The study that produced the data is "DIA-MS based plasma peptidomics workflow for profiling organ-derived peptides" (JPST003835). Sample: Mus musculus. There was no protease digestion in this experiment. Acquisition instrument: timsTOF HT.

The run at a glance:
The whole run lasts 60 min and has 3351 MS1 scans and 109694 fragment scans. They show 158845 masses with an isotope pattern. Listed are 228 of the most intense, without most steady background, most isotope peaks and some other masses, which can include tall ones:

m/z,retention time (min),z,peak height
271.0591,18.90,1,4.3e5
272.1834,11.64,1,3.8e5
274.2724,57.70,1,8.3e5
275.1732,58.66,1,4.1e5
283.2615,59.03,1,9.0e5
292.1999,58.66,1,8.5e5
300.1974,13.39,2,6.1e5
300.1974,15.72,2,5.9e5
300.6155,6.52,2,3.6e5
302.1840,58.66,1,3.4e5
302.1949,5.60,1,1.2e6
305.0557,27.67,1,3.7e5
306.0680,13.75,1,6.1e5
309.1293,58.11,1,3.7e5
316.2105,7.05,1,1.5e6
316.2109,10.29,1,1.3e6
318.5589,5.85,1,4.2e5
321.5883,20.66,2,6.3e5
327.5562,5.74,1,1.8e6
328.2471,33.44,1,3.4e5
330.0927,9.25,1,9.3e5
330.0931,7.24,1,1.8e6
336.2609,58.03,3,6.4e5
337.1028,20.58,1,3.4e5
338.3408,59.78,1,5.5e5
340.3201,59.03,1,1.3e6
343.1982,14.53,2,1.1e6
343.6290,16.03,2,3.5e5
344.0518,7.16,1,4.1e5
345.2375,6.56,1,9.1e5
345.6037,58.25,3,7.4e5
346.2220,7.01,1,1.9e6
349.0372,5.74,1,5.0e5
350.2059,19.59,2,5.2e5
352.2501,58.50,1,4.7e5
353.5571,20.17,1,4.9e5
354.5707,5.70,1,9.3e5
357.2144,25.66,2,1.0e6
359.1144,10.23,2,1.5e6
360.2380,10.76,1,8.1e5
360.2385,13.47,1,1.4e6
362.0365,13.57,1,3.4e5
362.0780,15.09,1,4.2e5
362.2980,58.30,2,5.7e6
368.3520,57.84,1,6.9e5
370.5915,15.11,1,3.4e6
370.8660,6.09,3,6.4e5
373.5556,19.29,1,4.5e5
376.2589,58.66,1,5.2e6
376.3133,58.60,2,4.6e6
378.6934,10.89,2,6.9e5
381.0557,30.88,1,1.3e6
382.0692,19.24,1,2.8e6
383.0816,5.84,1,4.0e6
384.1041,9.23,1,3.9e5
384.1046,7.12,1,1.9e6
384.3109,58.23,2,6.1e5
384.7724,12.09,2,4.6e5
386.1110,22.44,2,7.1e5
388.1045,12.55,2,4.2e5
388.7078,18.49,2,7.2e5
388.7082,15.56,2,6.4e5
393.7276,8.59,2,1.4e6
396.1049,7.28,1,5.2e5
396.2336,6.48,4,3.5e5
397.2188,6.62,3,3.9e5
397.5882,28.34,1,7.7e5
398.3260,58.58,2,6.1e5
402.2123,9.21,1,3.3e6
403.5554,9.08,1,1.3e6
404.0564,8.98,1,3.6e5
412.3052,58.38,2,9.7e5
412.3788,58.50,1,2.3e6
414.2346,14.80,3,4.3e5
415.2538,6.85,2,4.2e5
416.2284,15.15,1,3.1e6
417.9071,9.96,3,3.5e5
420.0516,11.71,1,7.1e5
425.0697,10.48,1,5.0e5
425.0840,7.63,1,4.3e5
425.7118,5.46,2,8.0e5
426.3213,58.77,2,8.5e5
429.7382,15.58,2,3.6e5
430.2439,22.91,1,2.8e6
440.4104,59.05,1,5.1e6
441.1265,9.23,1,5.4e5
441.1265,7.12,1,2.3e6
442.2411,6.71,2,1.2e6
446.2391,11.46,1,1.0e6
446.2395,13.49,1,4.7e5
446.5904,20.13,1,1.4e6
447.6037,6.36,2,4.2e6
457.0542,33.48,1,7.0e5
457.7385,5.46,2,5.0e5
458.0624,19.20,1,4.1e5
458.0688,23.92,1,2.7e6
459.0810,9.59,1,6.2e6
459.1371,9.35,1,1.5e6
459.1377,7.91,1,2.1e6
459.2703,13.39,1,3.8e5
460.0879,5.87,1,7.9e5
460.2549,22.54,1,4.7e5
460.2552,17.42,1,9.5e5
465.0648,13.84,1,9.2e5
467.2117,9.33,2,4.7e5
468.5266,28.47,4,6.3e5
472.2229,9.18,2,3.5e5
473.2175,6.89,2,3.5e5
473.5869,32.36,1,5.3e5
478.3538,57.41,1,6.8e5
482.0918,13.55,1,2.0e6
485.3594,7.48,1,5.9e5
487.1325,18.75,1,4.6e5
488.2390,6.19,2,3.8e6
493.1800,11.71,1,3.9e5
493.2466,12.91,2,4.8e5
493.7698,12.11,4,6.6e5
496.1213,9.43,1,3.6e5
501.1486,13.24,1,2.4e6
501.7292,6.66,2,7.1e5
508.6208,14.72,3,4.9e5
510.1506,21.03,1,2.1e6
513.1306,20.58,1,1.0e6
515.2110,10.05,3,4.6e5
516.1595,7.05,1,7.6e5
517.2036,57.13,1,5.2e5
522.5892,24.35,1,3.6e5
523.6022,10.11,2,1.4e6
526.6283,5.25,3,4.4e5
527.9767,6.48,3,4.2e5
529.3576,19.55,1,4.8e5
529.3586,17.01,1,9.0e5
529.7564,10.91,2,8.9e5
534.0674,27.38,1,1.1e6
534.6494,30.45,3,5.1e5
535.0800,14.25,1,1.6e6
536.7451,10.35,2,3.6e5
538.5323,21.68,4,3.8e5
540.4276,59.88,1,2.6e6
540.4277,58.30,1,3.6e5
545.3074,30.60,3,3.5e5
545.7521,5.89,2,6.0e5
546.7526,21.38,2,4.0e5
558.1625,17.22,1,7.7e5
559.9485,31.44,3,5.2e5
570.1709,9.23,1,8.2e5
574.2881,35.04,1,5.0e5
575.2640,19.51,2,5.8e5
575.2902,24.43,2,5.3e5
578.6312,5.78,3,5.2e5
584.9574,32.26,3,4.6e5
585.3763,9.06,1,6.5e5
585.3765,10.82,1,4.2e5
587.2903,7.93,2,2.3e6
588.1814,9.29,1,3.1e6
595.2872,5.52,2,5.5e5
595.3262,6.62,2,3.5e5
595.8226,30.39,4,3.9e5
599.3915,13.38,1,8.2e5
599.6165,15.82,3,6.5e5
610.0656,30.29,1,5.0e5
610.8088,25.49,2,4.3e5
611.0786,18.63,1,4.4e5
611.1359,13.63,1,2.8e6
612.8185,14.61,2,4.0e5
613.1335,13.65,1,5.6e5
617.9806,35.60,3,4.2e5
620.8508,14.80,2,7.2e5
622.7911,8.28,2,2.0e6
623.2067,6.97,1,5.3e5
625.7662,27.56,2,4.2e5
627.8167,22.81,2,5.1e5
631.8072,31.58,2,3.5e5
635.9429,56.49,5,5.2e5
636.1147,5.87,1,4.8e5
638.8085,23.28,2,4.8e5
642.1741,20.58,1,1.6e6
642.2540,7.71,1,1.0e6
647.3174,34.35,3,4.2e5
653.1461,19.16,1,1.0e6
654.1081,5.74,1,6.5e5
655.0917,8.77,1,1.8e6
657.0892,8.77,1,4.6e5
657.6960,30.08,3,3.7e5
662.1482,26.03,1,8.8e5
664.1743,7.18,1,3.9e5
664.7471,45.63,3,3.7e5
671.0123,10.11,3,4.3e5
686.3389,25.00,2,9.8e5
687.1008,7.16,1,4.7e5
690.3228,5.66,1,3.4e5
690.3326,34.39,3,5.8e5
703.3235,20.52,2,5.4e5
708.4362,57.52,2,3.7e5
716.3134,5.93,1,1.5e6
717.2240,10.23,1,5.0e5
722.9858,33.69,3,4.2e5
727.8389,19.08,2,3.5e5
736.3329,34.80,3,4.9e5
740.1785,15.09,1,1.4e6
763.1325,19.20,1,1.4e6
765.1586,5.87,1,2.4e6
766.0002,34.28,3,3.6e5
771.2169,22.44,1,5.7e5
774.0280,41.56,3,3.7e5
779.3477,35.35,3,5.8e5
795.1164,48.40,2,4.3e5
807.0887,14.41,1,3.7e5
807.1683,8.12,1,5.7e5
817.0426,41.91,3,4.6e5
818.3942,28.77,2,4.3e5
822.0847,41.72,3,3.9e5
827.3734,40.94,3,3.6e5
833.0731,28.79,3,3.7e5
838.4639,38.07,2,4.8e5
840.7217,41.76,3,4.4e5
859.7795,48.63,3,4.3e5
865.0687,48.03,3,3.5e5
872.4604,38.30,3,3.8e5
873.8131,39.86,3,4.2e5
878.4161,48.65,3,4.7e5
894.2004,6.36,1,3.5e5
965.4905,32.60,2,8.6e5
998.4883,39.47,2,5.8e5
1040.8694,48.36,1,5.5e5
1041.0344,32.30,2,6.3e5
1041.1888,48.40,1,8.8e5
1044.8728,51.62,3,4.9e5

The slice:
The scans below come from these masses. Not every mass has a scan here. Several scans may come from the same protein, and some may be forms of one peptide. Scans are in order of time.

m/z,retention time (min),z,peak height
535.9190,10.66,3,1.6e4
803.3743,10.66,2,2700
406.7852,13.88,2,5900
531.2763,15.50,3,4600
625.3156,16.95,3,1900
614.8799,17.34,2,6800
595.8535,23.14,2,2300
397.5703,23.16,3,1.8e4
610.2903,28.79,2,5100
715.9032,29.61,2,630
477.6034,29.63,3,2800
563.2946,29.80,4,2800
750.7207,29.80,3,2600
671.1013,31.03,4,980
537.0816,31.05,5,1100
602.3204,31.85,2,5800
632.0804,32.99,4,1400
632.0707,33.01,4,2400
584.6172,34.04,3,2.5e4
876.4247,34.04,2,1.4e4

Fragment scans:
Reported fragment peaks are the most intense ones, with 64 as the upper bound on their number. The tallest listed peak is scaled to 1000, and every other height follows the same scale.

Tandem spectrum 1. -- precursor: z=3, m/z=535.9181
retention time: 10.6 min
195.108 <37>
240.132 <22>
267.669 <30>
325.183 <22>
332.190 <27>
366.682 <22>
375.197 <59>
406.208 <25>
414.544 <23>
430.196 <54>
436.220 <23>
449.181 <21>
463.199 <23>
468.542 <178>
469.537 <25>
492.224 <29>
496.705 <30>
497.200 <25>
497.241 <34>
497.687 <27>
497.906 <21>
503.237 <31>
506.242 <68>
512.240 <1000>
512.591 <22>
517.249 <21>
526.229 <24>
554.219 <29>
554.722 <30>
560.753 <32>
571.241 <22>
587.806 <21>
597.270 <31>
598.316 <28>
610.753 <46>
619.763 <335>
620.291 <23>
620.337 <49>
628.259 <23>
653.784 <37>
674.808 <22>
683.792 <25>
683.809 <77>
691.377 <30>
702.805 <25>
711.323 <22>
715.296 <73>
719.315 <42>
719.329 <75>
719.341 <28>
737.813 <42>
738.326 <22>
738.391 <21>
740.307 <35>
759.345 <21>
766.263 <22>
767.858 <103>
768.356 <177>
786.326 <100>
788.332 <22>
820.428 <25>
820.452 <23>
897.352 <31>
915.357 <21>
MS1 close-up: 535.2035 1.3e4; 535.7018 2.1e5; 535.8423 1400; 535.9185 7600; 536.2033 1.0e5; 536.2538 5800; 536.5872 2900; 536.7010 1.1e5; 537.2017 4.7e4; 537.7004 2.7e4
Peak annotations:
- 628.259: y5
- 715.296: y6 +S
- 786.326: y7 +A
- 915.357: y8 +E
- 571.241: y10(2+) +PE
- 619.763: y11(2+) +P
- 683.809: y12(2+) +K
- 719.329: y13(2+) +A
- 767.858: y14(2+) +P
- 512.240: y14(3+)
- 240.132: b3 +APA
- 691.377: b7
- 820.428: b8 +E
- 737.813: b14(2+)
- 897.352: y8-H2O
- 449.181: y8-H2O(2+)
- 610.753: y11-H2O(2+)
- 674.808: y12-H2O(2+)
- 759.345: y14-NH3(2+)
- 620.337: PAKPPE internal
- 768.356: y14(2+) 13C
Assignment: APAKPPEEASEHDDL (prob. 99%)
Protein: Selenoprotein M (Selenom, Q8VHC3)

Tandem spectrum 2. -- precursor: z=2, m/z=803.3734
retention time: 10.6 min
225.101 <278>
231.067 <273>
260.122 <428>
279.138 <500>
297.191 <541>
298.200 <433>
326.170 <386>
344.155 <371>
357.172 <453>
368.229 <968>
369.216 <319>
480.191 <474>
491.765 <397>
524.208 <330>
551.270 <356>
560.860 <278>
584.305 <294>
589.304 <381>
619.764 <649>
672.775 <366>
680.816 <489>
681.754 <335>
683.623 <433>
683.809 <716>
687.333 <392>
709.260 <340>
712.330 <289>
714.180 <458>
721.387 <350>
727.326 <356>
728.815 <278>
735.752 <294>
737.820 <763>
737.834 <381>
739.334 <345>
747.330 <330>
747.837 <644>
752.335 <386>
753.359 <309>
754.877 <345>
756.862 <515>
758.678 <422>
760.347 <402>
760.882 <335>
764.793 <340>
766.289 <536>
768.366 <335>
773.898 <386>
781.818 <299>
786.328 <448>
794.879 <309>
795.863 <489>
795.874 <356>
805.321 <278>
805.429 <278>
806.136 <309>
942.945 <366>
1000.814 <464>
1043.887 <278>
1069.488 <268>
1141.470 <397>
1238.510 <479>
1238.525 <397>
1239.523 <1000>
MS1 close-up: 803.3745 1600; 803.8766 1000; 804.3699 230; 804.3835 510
Same neutral mass as scan 1, in a different charge state and at about the same time. Recurring here: that scan's b14(2+), y7, y11(2+) and y12(2+).
Peak annotations:
- 786.328: y7
- 1141.470: y10 +PEE
- 1238.510: y11 +P
- 619.764: y11(2+)
- 683.809: y12(2+) +K
- 368.229: b4
- 737.820: b14(2+)
- 728.815: b14-H2O(2+)
Assignment: APAKPPEEASEHDDL (prob. 90%)
Protein: Selenoprotein M (Selenom, Q8VHC3)

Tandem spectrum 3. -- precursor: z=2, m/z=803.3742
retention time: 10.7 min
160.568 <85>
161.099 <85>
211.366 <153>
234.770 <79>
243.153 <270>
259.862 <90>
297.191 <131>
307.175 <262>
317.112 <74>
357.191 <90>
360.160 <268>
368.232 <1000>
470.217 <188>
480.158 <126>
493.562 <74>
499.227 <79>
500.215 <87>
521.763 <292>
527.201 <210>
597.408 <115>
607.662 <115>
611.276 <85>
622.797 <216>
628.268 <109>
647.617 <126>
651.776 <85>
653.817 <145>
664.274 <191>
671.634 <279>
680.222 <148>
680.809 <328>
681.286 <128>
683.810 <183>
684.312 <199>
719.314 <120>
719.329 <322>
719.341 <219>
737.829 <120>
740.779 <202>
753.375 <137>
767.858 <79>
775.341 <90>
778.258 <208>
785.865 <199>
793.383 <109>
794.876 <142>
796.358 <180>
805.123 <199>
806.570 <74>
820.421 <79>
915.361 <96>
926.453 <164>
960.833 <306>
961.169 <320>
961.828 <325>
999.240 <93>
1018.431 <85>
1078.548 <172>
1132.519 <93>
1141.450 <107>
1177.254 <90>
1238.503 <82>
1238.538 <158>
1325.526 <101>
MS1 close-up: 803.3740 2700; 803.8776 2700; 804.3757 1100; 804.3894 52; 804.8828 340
Same neutral mass as scan 1, at another charge and at about the same time. Recurring here: that scan's b8, b14(2+), y5, y8, y12(2+), y13(2+) and y14(2+).
Peak annotations:
- 628.268: y5
- 915.361: y8 +EAS
- 1141.450: y10 +PE
- 1238.503: y11 +P
- 683.810: y12(2+) +K
- 719.329: y13(2+) +A
- 767.858: y14(2+) +P
- 368.232: b4
- 820.421: b8
- 622.797: b12(2+)
- 737.829: b14(2+) +DD
- 297.191: PAK internal
- 684.312: y12(2+) 13C
Assignment: APAKPPEEASEHDDL (prob. 99%)
Protein: Selenoprotein M (Selenom, Q8VHC3)

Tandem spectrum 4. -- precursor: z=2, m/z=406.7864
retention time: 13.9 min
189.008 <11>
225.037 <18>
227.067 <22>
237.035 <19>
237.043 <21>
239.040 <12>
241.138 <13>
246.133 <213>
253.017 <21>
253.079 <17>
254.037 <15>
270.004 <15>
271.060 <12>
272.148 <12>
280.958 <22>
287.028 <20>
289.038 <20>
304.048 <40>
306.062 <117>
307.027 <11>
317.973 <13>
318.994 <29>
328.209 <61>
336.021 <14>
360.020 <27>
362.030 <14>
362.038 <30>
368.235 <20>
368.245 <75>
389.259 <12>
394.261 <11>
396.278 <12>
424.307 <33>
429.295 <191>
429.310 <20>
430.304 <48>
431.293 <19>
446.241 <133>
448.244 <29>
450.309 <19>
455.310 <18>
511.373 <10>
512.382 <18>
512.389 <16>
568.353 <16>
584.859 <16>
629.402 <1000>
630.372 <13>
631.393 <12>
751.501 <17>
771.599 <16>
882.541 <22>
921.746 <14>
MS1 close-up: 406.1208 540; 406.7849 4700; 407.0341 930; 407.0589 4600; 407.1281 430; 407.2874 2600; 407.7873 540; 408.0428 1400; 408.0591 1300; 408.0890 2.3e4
Peak annotations: -
Assignment: no reliable match

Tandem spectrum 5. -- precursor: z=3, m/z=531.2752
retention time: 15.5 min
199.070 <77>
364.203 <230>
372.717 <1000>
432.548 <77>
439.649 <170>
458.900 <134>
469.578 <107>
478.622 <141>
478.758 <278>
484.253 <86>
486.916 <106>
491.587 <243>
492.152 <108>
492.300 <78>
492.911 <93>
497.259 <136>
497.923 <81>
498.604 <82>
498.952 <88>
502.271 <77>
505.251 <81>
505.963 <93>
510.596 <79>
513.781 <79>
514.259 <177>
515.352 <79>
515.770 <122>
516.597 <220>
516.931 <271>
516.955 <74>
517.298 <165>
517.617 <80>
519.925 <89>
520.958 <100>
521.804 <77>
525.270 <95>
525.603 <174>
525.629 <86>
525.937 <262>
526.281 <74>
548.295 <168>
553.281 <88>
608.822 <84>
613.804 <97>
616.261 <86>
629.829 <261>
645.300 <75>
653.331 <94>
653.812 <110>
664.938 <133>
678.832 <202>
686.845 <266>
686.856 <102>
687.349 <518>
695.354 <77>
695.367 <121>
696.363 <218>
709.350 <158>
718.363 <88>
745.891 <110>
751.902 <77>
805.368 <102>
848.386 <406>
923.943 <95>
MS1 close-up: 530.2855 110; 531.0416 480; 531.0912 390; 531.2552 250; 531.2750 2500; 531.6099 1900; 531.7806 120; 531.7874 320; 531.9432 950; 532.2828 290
Peak annotations:
- 372.717: y5(2+)
- 478.758: y7(2+) +PD
- 695.367: y10(2+) +NYR
- 745.891: y11(2+) +T
- 848.386: b7
- 709.350: b11(2+)
- 364.203: y5-NH3(2+)
- 548.295: y8-NH3(2+)
- 629.829: y9-NH3(2+)
- 686.845: y10-NH3(2+)
- 525.270: precursor-H2O(3+)
- 525.603: precursor-NH3(3+)
- 525.937: precursor-NH3(3+) 13C
Assignment: TTNYRPDWNRLR (prob. 90%)
Protein: Selenoprotein M (Selenom, Q8VHC3)

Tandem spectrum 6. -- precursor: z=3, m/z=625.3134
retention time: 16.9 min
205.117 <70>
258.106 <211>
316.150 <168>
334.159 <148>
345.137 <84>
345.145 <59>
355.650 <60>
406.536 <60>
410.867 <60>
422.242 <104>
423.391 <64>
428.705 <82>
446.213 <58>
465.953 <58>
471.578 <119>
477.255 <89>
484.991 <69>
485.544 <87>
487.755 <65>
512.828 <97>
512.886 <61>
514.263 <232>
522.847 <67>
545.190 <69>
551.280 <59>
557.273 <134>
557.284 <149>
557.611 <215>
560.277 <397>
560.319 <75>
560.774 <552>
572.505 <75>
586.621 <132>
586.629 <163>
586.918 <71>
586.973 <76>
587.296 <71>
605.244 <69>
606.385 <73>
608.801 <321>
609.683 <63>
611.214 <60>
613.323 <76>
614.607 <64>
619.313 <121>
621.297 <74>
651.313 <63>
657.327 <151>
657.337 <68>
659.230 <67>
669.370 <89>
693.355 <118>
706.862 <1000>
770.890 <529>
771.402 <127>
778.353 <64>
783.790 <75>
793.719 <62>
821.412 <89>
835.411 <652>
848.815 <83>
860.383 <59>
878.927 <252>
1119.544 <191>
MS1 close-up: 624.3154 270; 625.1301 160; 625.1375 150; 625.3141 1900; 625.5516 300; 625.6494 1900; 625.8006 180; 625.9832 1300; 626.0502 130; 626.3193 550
Peak annotations:
- 205.117: y2 +SV
- 334.159: y3 +E
- 1119.544: b10
- 560.277: b10(2+)
- 608.801: b11(2+) +P
- 657.327: b12(2+) +P
- 706.862: b13(2+) +V
- 770.890: b14(2+) +Q
- 835.411: b15(2+) +E
- 878.927: b16(2+) +S
- 316.150: y3-H2O
- 619.313: precursor-H2O(3+)
- 258.106: QE internal
- 345.137: QES internal
- 422.242: PPVQ internal
- 551.280: PPVQE internal
- 560.774: b10(2+) 13C
Assignment: AKVERADGYEPPVQESV (prob. 90%)
Protein: Small ribosomal subunit protein eS1 (Rps3a, P97351)

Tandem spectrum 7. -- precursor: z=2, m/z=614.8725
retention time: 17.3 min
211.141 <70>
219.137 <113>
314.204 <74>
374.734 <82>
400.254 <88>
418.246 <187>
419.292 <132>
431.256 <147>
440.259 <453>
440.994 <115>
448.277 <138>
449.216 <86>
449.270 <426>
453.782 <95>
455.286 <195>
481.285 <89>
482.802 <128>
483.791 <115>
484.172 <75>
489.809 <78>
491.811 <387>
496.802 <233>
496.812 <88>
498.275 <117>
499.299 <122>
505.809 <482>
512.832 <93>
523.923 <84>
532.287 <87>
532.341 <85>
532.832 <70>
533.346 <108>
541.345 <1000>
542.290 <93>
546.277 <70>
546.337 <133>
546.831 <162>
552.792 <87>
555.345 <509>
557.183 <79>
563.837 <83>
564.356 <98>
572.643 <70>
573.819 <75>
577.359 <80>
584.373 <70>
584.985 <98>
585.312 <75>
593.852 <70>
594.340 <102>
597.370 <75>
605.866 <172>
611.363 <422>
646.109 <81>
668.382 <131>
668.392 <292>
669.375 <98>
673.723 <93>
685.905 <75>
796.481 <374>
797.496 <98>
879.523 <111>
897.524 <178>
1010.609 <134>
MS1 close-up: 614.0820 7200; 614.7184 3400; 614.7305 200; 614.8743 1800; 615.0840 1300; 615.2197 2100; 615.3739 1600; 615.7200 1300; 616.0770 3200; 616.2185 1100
Peak annotations:
- 219.137: y2 +VT
- 498.275: b4
- 611.363: b5 +I
- 668.382: b6 +G
- 796.481: b7 +K
- 897.524: b8 +T
- 449.270: b8(2+)
- 1010.609: b9 +L
- 505.809: b9(2+)
- 555.345: b10(2+) +V
- 314.204: y3-H2O
- 594.340: b5-NH3
- 879.523: b8-H2O
- 440.259: b8-H2O(2+)
- 496.802: b9-H2O(2+)
- 546.337: b10-H2O(2+)
- 546.831: b10-NH3(2+)
- 605.866: precursor-H2O(2+)
- 400.254: IGKT internal
Assignment: NIRNIGKTLVT (prob. 99%)
Protein: Small ribosomal subunit protein eS1 (Rps3a, P97351)

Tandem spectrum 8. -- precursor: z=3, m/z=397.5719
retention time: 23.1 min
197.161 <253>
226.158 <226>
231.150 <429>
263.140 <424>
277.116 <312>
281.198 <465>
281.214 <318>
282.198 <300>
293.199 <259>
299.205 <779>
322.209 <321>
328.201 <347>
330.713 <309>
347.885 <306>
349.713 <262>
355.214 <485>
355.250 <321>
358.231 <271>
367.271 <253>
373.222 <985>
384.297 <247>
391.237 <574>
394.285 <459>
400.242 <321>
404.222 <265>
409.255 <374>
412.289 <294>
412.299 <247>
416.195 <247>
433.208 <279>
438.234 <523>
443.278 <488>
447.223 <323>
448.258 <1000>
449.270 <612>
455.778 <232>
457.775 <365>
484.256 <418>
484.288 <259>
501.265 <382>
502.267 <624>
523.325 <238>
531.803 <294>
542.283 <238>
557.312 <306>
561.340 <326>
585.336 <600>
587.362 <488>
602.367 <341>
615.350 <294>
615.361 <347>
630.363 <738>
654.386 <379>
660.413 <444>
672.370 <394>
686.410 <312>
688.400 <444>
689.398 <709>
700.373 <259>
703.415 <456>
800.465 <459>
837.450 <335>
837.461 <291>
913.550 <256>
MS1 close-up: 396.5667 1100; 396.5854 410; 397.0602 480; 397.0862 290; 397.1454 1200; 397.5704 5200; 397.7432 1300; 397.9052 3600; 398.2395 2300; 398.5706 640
Peak annotations:
- 263.140: y2 +LM
- 391.237: y3 +K
- 448.258: y4 +G
- 561.340: y5 +L
- 837.450: y7 +FE
- 531.803: y9(2+) +PK
- 226.158: b2 +KP
- 630.363: b5 +KFE
- 800.465: b7 +LG
- 672.370: y6-H2O
- 484.288: b4-NH3
- 455.778: b8-H2O(2+)
- 602.367: a5
- 299.205: LGK internal
- 373.222: PKF internal
- 412.289: LGKL internal
- 447.223: FELG internal
- 502.267: PKFE internal
- 615.350: PKFEL internal
Assignment: KPKFELGKLM (prob. 99%)
Protein: Small ribosomal subunit protein eS1 (Rps3a, P97351)

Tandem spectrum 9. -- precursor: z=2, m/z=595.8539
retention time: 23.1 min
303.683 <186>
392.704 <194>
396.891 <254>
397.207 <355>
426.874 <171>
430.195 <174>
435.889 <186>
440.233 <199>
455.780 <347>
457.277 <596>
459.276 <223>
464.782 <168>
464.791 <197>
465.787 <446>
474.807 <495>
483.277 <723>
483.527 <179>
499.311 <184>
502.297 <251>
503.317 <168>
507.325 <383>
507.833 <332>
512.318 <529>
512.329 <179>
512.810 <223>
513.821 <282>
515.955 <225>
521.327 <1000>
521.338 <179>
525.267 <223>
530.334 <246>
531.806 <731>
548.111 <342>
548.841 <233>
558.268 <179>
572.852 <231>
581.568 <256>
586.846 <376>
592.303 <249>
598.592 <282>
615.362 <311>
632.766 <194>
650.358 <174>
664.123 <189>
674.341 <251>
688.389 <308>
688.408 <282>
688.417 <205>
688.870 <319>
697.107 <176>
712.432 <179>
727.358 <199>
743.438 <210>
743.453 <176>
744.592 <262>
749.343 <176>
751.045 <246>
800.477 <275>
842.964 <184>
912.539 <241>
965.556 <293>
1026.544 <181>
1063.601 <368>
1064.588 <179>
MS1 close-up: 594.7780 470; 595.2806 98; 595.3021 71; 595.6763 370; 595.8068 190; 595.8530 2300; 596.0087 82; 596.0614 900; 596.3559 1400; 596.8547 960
Peak annotations:
- 965.556: y8
- 483.277: y8(2+)
- 531.806: y9(2+) +P
- 743.438: b6
- 800.477: b7 +G
- 464.782: b8(2+) +K
- 521.327: b9(2+) +L
- 455.780: b8-H2O(2+)
- 512.318: b9-H2O(2+)
- 512.810: b9-NH3(2+)
- 586.846: precursor-H2O(2+)
Assignment: KPKFELGKLM (prob. 90%)
Protein: Small ribosomal subunit protein eS1 (Rps3a, P97351)

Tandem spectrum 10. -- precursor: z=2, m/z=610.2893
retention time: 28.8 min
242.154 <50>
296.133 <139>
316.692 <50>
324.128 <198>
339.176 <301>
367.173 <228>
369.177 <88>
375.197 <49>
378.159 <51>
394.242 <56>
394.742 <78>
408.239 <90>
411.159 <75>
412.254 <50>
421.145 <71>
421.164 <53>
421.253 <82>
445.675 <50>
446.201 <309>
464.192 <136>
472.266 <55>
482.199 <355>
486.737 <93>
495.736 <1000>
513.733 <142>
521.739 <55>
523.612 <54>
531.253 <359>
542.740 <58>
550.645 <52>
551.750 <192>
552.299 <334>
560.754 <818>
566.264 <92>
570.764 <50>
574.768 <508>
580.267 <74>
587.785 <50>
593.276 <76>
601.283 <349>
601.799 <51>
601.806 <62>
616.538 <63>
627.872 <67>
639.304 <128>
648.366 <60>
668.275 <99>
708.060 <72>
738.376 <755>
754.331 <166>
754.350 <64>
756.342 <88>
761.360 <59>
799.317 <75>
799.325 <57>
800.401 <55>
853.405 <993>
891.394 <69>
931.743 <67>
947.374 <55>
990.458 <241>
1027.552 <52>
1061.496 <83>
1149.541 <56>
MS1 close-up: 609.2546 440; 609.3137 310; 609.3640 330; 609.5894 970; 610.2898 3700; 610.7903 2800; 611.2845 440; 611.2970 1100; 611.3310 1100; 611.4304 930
Peak annotations:
- 421.253: y3 +FRV
- 552.299: y4 +M
- 738.376: y5 +W
- 853.405: y6 +D
- 990.458: y7 +H
- 495.736: y7(2+)
- 1061.496: y8 +A
- 531.253: y8(2+)
- 574.768: y9(2+) +S
- 367.173: b4
- 482.199: b5 +D
- 668.275: b6 +W
- 799.317: b7 +M
- 551.750: b9(2+) +FR
- 486.737: y7-H2O(2+)
- 566.264: y9-NH3(2+)
- 464.192: b5-H2O
- 542.740: b9-H2O(2+)
- 339.176: a4
- 601.283: precursor-H2O(2+)
- 296.133: SAH internal
- 324.128: AHD internal
Assignment: ASAHDWMFRV (prob. 99%)
Protein: Branched-chain-amino-acid aminotransferase, mitochondrial (Bcat2, O35855)

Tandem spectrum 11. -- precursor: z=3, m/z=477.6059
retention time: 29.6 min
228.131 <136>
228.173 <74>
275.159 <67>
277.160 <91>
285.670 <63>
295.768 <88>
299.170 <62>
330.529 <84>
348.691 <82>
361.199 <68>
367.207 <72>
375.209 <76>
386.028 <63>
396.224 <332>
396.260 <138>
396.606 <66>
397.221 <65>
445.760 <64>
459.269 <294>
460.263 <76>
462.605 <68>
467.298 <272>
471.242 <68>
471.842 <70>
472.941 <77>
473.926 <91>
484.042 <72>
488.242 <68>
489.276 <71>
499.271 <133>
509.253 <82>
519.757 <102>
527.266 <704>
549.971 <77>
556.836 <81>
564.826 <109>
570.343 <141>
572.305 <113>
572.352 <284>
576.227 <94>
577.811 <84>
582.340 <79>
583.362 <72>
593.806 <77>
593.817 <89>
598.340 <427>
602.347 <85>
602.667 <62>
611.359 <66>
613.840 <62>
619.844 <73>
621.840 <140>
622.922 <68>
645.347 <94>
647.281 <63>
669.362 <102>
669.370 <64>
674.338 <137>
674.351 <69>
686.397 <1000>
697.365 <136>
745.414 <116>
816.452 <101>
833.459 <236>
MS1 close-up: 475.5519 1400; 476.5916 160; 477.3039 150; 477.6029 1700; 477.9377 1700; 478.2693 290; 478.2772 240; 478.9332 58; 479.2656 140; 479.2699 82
Peak annotations:
- 459.269: y4
- 572.352: y5 +I
- 686.397: y6 +N
- 833.459: y7 +F
- 228.173: b2 +VK
- 396.260: b4 +AP
- 467.298: b5 +A
- 598.340: b6 +M
- 745.414: b7 +F
- 564.826: b10(2+) +NIR
- 621.840: b11(2+) +N
- 669.370: y6-NH3
- 816.452: y7-NH3
- 593.806: y11-NH3(2+)
- 570.343: a6
- 674.338: PAMFNI internal
Assignment: VKAPAMFNIRNIG (prob. 99%)
Protein: Small ribosomal subunit protein eS1 (Rps3a, P97351)

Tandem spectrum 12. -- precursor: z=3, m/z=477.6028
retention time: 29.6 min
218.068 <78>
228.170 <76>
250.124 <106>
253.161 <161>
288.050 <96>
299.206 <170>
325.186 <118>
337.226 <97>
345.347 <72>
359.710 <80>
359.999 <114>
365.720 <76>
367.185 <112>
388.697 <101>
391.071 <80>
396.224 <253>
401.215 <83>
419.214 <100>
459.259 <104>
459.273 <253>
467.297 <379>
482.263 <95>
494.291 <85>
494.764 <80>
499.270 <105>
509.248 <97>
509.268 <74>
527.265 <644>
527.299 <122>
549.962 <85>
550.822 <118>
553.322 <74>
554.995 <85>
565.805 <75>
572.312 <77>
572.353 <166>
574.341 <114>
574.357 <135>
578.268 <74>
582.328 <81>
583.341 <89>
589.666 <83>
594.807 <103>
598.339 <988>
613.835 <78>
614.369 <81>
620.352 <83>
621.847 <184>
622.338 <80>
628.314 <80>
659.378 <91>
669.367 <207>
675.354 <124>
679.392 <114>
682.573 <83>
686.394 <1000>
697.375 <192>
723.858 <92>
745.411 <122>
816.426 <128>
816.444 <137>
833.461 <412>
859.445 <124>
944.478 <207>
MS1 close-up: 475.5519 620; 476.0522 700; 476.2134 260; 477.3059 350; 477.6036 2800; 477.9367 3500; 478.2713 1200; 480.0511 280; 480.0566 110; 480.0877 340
Same precursor as scan 11 and at about the same time. Shared peaks include scan 11's b5, b6, b7, b11(2+), y4, y5, y6 and y7.
Peak annotations:
- 459.273: y4
- 572.353: y5 +I
- 686.394: y6 +N
- 833.461: y7 +F
- 228.170: b2 +VK
- 299.206: b3 +A
- 467.297: b5 +PA
- 598.339: b6 +M
- 745.411: b7 +F
- 859.445: b8 +N
- 621.847: b11(2+) +IRN
- 669.367: y6-NH3
- 816.444: y7-NH3
Assignment: VKAPAMFNIRNIG (prob. 99%)
Protein: Small ribosomal subunit protein eS1 (Rps3a, P97351)

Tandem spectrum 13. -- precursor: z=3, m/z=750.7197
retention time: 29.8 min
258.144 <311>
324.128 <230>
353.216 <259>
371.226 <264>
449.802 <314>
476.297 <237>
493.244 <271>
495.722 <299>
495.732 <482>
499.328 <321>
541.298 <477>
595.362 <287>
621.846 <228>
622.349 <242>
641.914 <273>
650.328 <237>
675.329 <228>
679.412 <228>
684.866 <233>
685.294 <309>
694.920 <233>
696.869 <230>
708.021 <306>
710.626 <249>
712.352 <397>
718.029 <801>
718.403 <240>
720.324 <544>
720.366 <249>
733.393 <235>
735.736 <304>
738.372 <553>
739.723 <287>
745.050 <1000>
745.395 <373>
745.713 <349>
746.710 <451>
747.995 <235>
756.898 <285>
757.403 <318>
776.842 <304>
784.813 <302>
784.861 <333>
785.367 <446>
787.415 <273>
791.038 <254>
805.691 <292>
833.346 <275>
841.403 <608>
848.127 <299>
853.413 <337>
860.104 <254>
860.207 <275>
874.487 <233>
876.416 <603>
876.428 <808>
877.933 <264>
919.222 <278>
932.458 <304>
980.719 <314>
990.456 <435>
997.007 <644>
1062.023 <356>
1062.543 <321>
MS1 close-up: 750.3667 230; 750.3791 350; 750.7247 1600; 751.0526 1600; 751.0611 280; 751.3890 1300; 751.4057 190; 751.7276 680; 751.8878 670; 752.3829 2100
Against scan 10, this peptide measures about 1030.57 Da heavier. Shared peaks include scan 10's y5, y7 and y7(2+).
Peak annotations:
- 738.372: y5
- 990.456: y7 +HD
- 495.732: y7(2+)
- 720.324: y12(2+)
- 876.416: y15(2+) +AIQ
- 997.007: y17(2+) +LK
- 708.021: y18(3+) +E
- 258.144: b2 +KE
- 371.226: b3 +L
- 499.328: b4 +K
- 756.898: b14(2+)
- 353.216: b3-H2O
- 621.846: b12-H2O(2+)
- 745.050: precursor-NH3(3+)
- 324.128: AHD internal
- 622.349: b12-H2O(2+) 13C
- 757.403: b14(2+) 13C
Assignment: KELKAIQYGASAHDWMFRV (prob. 90%)
Protein: Branched-chain-amino-acid aminotransferase, mitochondrial (Bcat2, O35855)

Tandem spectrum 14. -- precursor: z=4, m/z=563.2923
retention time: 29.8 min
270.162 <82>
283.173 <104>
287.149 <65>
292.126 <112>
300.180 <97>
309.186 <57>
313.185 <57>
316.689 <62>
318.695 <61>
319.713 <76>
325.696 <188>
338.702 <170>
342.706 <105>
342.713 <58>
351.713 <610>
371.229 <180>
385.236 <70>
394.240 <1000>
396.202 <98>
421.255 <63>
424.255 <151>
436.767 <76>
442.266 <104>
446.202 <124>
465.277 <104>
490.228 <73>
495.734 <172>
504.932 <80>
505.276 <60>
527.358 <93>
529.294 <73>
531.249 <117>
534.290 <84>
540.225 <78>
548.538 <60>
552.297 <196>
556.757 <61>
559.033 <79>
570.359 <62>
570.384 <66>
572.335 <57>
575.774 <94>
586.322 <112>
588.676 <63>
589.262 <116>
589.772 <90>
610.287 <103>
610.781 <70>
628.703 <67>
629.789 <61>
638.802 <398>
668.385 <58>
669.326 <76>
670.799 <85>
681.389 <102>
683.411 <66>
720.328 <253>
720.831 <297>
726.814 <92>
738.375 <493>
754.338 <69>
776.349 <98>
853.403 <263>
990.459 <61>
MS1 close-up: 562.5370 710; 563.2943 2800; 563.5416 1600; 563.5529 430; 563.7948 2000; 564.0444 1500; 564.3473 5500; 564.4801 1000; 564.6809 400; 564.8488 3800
Same neutral mass as scan 13, in a different charge state and at about the same time. The peaks in common include that scan's b3, y5, y7, y7(2+) and y12(2+).
Peak annotations:
- 421.255: y3 +FRV
- 552.297: y4 +M
- 738.375: y5 +W
- 853.403: y6 +D
- 990.459: y7 +H
- 495.734: y7(2+)
- 531.249: y8(2+) +A
- 610.287: y10(2+) +AS
- 638.802: y11(2+) +G
- 720.328: y12(2+) +Y
- 371.229: b3 +KEL
- 570.359: b5 +KA
- 504.932: b14(3+)
- 629.789: y11-H2O(2+)
- 586.322: b11-H2O(2+)
- 559.033: precursor-NH3(4+)
- 313.185: AIQ internal
- 442.266: ELKA internal
- 720.831: y12(2+) 13C
Assignment: KELKAIQYGASAHDWMFRV (prob. 99%)
Protein: Branched-chain-amino-acid aminotransferase, mitochondrial (Bcat2, O35855)

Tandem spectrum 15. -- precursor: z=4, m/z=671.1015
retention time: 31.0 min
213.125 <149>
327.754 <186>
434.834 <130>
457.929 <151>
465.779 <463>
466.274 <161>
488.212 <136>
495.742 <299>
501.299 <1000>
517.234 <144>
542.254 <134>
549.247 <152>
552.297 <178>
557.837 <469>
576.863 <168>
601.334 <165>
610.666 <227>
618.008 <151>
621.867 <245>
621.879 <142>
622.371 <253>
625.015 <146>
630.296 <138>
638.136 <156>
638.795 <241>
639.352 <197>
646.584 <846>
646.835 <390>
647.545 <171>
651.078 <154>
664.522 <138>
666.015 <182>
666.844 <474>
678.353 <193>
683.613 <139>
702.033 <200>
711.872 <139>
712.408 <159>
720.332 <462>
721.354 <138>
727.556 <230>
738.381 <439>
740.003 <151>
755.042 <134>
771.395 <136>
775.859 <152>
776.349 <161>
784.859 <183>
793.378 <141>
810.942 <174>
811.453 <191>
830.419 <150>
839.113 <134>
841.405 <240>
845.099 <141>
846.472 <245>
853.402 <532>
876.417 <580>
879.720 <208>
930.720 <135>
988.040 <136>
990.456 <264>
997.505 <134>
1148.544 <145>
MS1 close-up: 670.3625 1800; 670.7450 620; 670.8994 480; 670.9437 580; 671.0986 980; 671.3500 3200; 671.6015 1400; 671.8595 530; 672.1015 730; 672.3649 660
Relative to scan 14, the neutral mass is about 431.24 Da heavier. Recurring here: scan 14's y4, y5, y6, y7, y7(2+), y11(2+) and y12(2+).
Peak annotations:
- 552.297: y4
- 738.381: y5 +W
- 853.402: y6 +D
- 990.456: y7 +H
- 495.742: y7(2+)
- 1148.544: y9 +SA
- 638.795: y11(2+) +GA
- 720.332: y12(2+) +Y
- 876.417: y15(2+) +AIQ
- 465.779: b7(2+)
- 501.299: b8(2+) +A
- 557.837: b9(2+) +I
- 621.867: b10(2+) +Q
- 810.942: b14(2+)
- 846.472: b15(2+) +A
- 721.354: y5-NH3
- 630.296: y11-NH3(2+)
- 775.859: y13-NH3(2+)
- 666.844: precursor-NH3(4+)
- 622.371: b10(2+) 13C
Assignment: RFQKELKAIQYGASAHDWMFRV (prob. 99%)
Protein: Branched-chain-amino-acid aminotransferase, mitochondrial (Bcat2, O35855)

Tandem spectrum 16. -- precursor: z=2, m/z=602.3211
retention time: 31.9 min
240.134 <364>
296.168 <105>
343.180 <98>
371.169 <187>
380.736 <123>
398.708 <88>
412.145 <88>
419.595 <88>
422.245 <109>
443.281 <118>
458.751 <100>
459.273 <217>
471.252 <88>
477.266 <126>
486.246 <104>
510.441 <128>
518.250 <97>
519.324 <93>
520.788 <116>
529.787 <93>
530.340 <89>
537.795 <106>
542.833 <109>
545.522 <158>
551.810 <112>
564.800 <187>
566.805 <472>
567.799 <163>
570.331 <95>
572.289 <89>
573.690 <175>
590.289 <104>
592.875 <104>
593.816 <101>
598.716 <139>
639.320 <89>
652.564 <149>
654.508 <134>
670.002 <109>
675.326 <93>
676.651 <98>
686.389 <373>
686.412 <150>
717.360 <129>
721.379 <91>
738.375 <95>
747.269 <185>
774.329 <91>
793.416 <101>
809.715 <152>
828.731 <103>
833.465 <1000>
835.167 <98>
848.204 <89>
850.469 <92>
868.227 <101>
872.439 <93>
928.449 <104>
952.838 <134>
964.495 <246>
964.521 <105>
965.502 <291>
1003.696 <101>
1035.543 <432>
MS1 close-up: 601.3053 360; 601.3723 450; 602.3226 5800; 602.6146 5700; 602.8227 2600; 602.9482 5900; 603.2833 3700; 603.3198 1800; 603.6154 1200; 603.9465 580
Compared with scan 12, the neutral mass is about 227.16 Da lighter. Shared peaks include scan 12's y4, y6 and y7. Moved by the same mass: scan 12's b5 to 240.134 (b3 here), b6 to 371.169 (b4 here), b7 to 518.250 (b5 here).
Peak annotations:
- 459.273: y4
- 686.389: y6 +NI
- 833.465: y7 +F
- 964.495: y8 +M
- 1035.543: y9 +A
- 566.805: y10(2+) +P
- 240.134: b3 +APA
- 371.169: b4 +M
- 518.250: b5 +F
- 564.800: b10(2+)
- 343.180: a4
- 593.816: precursor-NH3(2+)
- 965.502: y8 13C
Assignment: APAMFNIRNIG (prob. 99%)
Protein: Small ribosomal subunit protein eS1 (Rps3a, P97351)

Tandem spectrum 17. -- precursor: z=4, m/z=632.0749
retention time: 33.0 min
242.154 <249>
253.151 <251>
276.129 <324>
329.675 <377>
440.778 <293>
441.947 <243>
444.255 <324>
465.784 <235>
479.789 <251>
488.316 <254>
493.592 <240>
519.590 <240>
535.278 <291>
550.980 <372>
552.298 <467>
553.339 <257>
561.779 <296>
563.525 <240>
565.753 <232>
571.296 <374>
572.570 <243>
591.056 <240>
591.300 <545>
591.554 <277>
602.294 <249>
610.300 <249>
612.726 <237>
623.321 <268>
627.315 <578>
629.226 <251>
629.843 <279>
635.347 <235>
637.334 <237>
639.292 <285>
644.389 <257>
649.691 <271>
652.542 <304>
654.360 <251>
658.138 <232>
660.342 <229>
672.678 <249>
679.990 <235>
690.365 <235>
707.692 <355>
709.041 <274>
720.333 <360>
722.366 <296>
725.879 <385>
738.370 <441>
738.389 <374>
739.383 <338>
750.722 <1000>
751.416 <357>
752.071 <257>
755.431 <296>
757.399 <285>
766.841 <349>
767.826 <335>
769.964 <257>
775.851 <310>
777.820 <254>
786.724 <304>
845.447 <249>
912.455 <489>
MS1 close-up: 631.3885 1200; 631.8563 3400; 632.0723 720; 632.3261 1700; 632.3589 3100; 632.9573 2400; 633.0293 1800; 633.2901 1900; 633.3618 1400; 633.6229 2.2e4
Against scan 15, the neutral mass is about 156.11 Da lighter. Recurring here: that scan's y4, y5 and y12(2+). Shifted by that mass, divided by the ion's charge: scan 15's b9(2+) to 479.789 (b8(2+) here).
Peak annotations:
- 552.298: y4
- 738.370: y5 +W
- 720.333: y12(2+)
- 627.315: y16(3+)
- 750.722: y19(3+) +KEL
- 276.129: b2 +FQ
- 479.789: b8(2+)
- 535.278: y4-NH3
- 775.851: y13-NH3(2+)
Assignment: FQKELKAIQYGASAHDWMFRV (prob. 90%)
Protein: Branched-chain-amino-acid aminotransferase, mitochondrial (Bcat2, O35855)

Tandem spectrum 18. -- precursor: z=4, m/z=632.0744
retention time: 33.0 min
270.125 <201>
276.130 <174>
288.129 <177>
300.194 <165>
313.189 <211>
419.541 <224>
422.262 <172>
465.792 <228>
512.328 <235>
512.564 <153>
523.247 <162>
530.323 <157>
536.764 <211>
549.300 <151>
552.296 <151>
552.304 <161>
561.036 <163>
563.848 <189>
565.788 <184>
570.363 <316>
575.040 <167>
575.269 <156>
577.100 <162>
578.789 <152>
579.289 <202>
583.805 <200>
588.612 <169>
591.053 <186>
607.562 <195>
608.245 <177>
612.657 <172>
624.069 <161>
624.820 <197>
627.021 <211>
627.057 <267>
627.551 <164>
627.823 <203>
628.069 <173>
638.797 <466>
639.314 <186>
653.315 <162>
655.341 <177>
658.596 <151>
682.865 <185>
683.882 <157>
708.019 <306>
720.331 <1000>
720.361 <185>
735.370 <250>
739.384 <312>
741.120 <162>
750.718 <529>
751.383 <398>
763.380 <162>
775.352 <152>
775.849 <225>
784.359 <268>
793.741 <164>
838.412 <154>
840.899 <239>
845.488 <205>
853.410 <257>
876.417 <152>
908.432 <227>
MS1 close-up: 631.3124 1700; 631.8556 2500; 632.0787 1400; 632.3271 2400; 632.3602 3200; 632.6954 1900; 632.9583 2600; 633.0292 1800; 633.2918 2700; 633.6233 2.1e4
Same precursor as scan 17 and at about the same time. Shared peaks include that scan's b2, y4, y12(2+) and y19(3+).
Peak annotations:
- 552.296: y4
- 853.410: y6 +DW
- 638.797: y11(2+)
- 720.331: y12(2+) +Y
- 784.359: y13(2+) +Q
- 523.247: y13(3+)
- 840.899: y14(2+) +I
- 876.417: y15(2+) +A
- 708.019: y18(3+) +ELK
- 750.718: y19(3+) +K
- 276.130: b2 +FQ
- 845.488: b7
- 751.383: b19(3+)
- 775.352: y13-H2O(2+)
- 775.849: y13-NH3(2+)
- 627.823: precursor-NH3(4+)
- 313.189: AIQ internal
- 628.069: precursor-NH3(4+) 13C
Assignment: FQKELKAIQYGASAHDWMFRV (prob. 99%)
Protein: Branched-chain-amino-acid aminotransferase, mitochondrial (Bcat2, O35855)

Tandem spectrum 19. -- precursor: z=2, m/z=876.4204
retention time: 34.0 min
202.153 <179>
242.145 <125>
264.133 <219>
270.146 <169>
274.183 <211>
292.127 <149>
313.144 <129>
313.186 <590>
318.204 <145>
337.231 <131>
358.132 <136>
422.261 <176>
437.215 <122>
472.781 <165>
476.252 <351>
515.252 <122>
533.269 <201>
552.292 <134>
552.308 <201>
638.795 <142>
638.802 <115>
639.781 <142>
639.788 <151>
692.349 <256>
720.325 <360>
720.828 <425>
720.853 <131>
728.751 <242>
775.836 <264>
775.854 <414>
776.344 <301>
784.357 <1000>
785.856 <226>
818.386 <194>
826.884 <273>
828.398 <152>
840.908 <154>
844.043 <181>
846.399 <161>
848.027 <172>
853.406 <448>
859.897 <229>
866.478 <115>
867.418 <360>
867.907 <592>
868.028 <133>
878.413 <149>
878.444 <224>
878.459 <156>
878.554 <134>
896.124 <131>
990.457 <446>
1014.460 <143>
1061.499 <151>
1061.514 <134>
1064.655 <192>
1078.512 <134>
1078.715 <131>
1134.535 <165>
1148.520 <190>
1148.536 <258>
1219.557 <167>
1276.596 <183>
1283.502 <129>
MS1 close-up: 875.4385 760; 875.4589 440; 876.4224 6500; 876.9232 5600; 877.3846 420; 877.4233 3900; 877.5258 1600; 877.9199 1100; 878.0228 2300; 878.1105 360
Relative to scan 14, this peptide measures about 498.31 Da lighter. Shared peaks include scan 14's y4, y6, y7, y11(2+) and y12(2+).
Peak annotations:
- 274.183: y2 +RV
- 552.292: y4 +MF
- 853.406: y6 +DW
- 990.457: y7 +H
- 1061.499: y8 +A
- 1148.536: y9 +S
- 1219.557: y10 +A
- 1276.596: y11 +G
- 638.795: y11(2+)
- 720.325: y12(2+) +Y
- 784.357: y13(2+) +Q
- 840.908: y14(2+) +I
- 313.186: b3 +AIQ
- 476.252: b4 +Y
- 533.269: b5 +G
- 1014.460: b10
- 775.854: y13-NH3(2+)
- 515.252: b5-H2O
- 867.418: precursor-H2O(2+)
- 867.907: precursor-NH3(2+)
- 264.133: QY-CO internal
- 292.127: QY internal
- 720.828: y12(2+) 13C
Assignment: AIQYGASAHDWMFRV (prob. 99%)
Protein: Branched-chain-amino-acid aminotransferase, mitochondrial (Bcat2, O35855)

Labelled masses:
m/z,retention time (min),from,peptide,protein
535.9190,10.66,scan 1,APAKPPEEASEHDDL,Selenom
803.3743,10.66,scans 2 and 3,APAKPPEEASEHDDL,Selenom
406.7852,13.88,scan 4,unknown,-
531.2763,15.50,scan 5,TTNYRPDWNRLR,Selenom
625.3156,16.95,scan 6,AKVERADGYEPPVQESV,Rps3a
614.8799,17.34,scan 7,NIRNIGKTLVT,Rps3a
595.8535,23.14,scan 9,KPKFELGKLM,Rps3a
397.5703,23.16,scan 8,KPKFELGKLM,Rps3a
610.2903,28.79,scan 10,ASAHDWMFRV,Bcat2
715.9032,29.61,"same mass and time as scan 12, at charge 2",VKAPAMFNIRNIG,Rps3a
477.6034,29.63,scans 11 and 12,VKAPAMFNIRNIG,Rps3a
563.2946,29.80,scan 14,KELKAIQYGASAHDWMFRV,Bcat2
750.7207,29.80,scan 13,KELKAIQYGASAHDWMFRV,Bcat2
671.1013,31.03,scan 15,RFQKELKAIQYGASAHDWMFRV,Bcat2
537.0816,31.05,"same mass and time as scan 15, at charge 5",RFQKELKAIQYGASAHDWMFRV,Bcat2
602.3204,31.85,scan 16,APAMFNIRNIG,Rps3a
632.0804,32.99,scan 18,FQKELKAIQYGASAHDWMFRV,Bcat2
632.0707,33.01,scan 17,FQKELKAIQYGASAHDWMFRV,Bcat2
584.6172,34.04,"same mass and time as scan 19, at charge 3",AIQYGASAHDWMFRV,Bcat2
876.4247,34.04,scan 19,AIQYGASAHDWMFRV,Bcat2

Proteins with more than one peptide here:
- Scans 1, 2, 3 and 5: 2 peptides of Selenoprotein M (Selenom, Q8VHC3). These scans cover residues 24-35 and 131-145 of its 145 residues.
- Scans 6, 7, 8, 9, 11, 12 and 16: 5 peptides of Small ribosomal subunit protein eS1 (Rps3a, P97351). These scans cover residues 33-50, 220-229 and 248-264 of its 264 residues.
- Scans 10, 13, 14, 15, 17, 18 and 19: 5 peptides of Branched-chain-amino-acid aminotransferase, mitochondrial (Bcat2, O35855). These scans cover residues 372-393 of its 393 residues.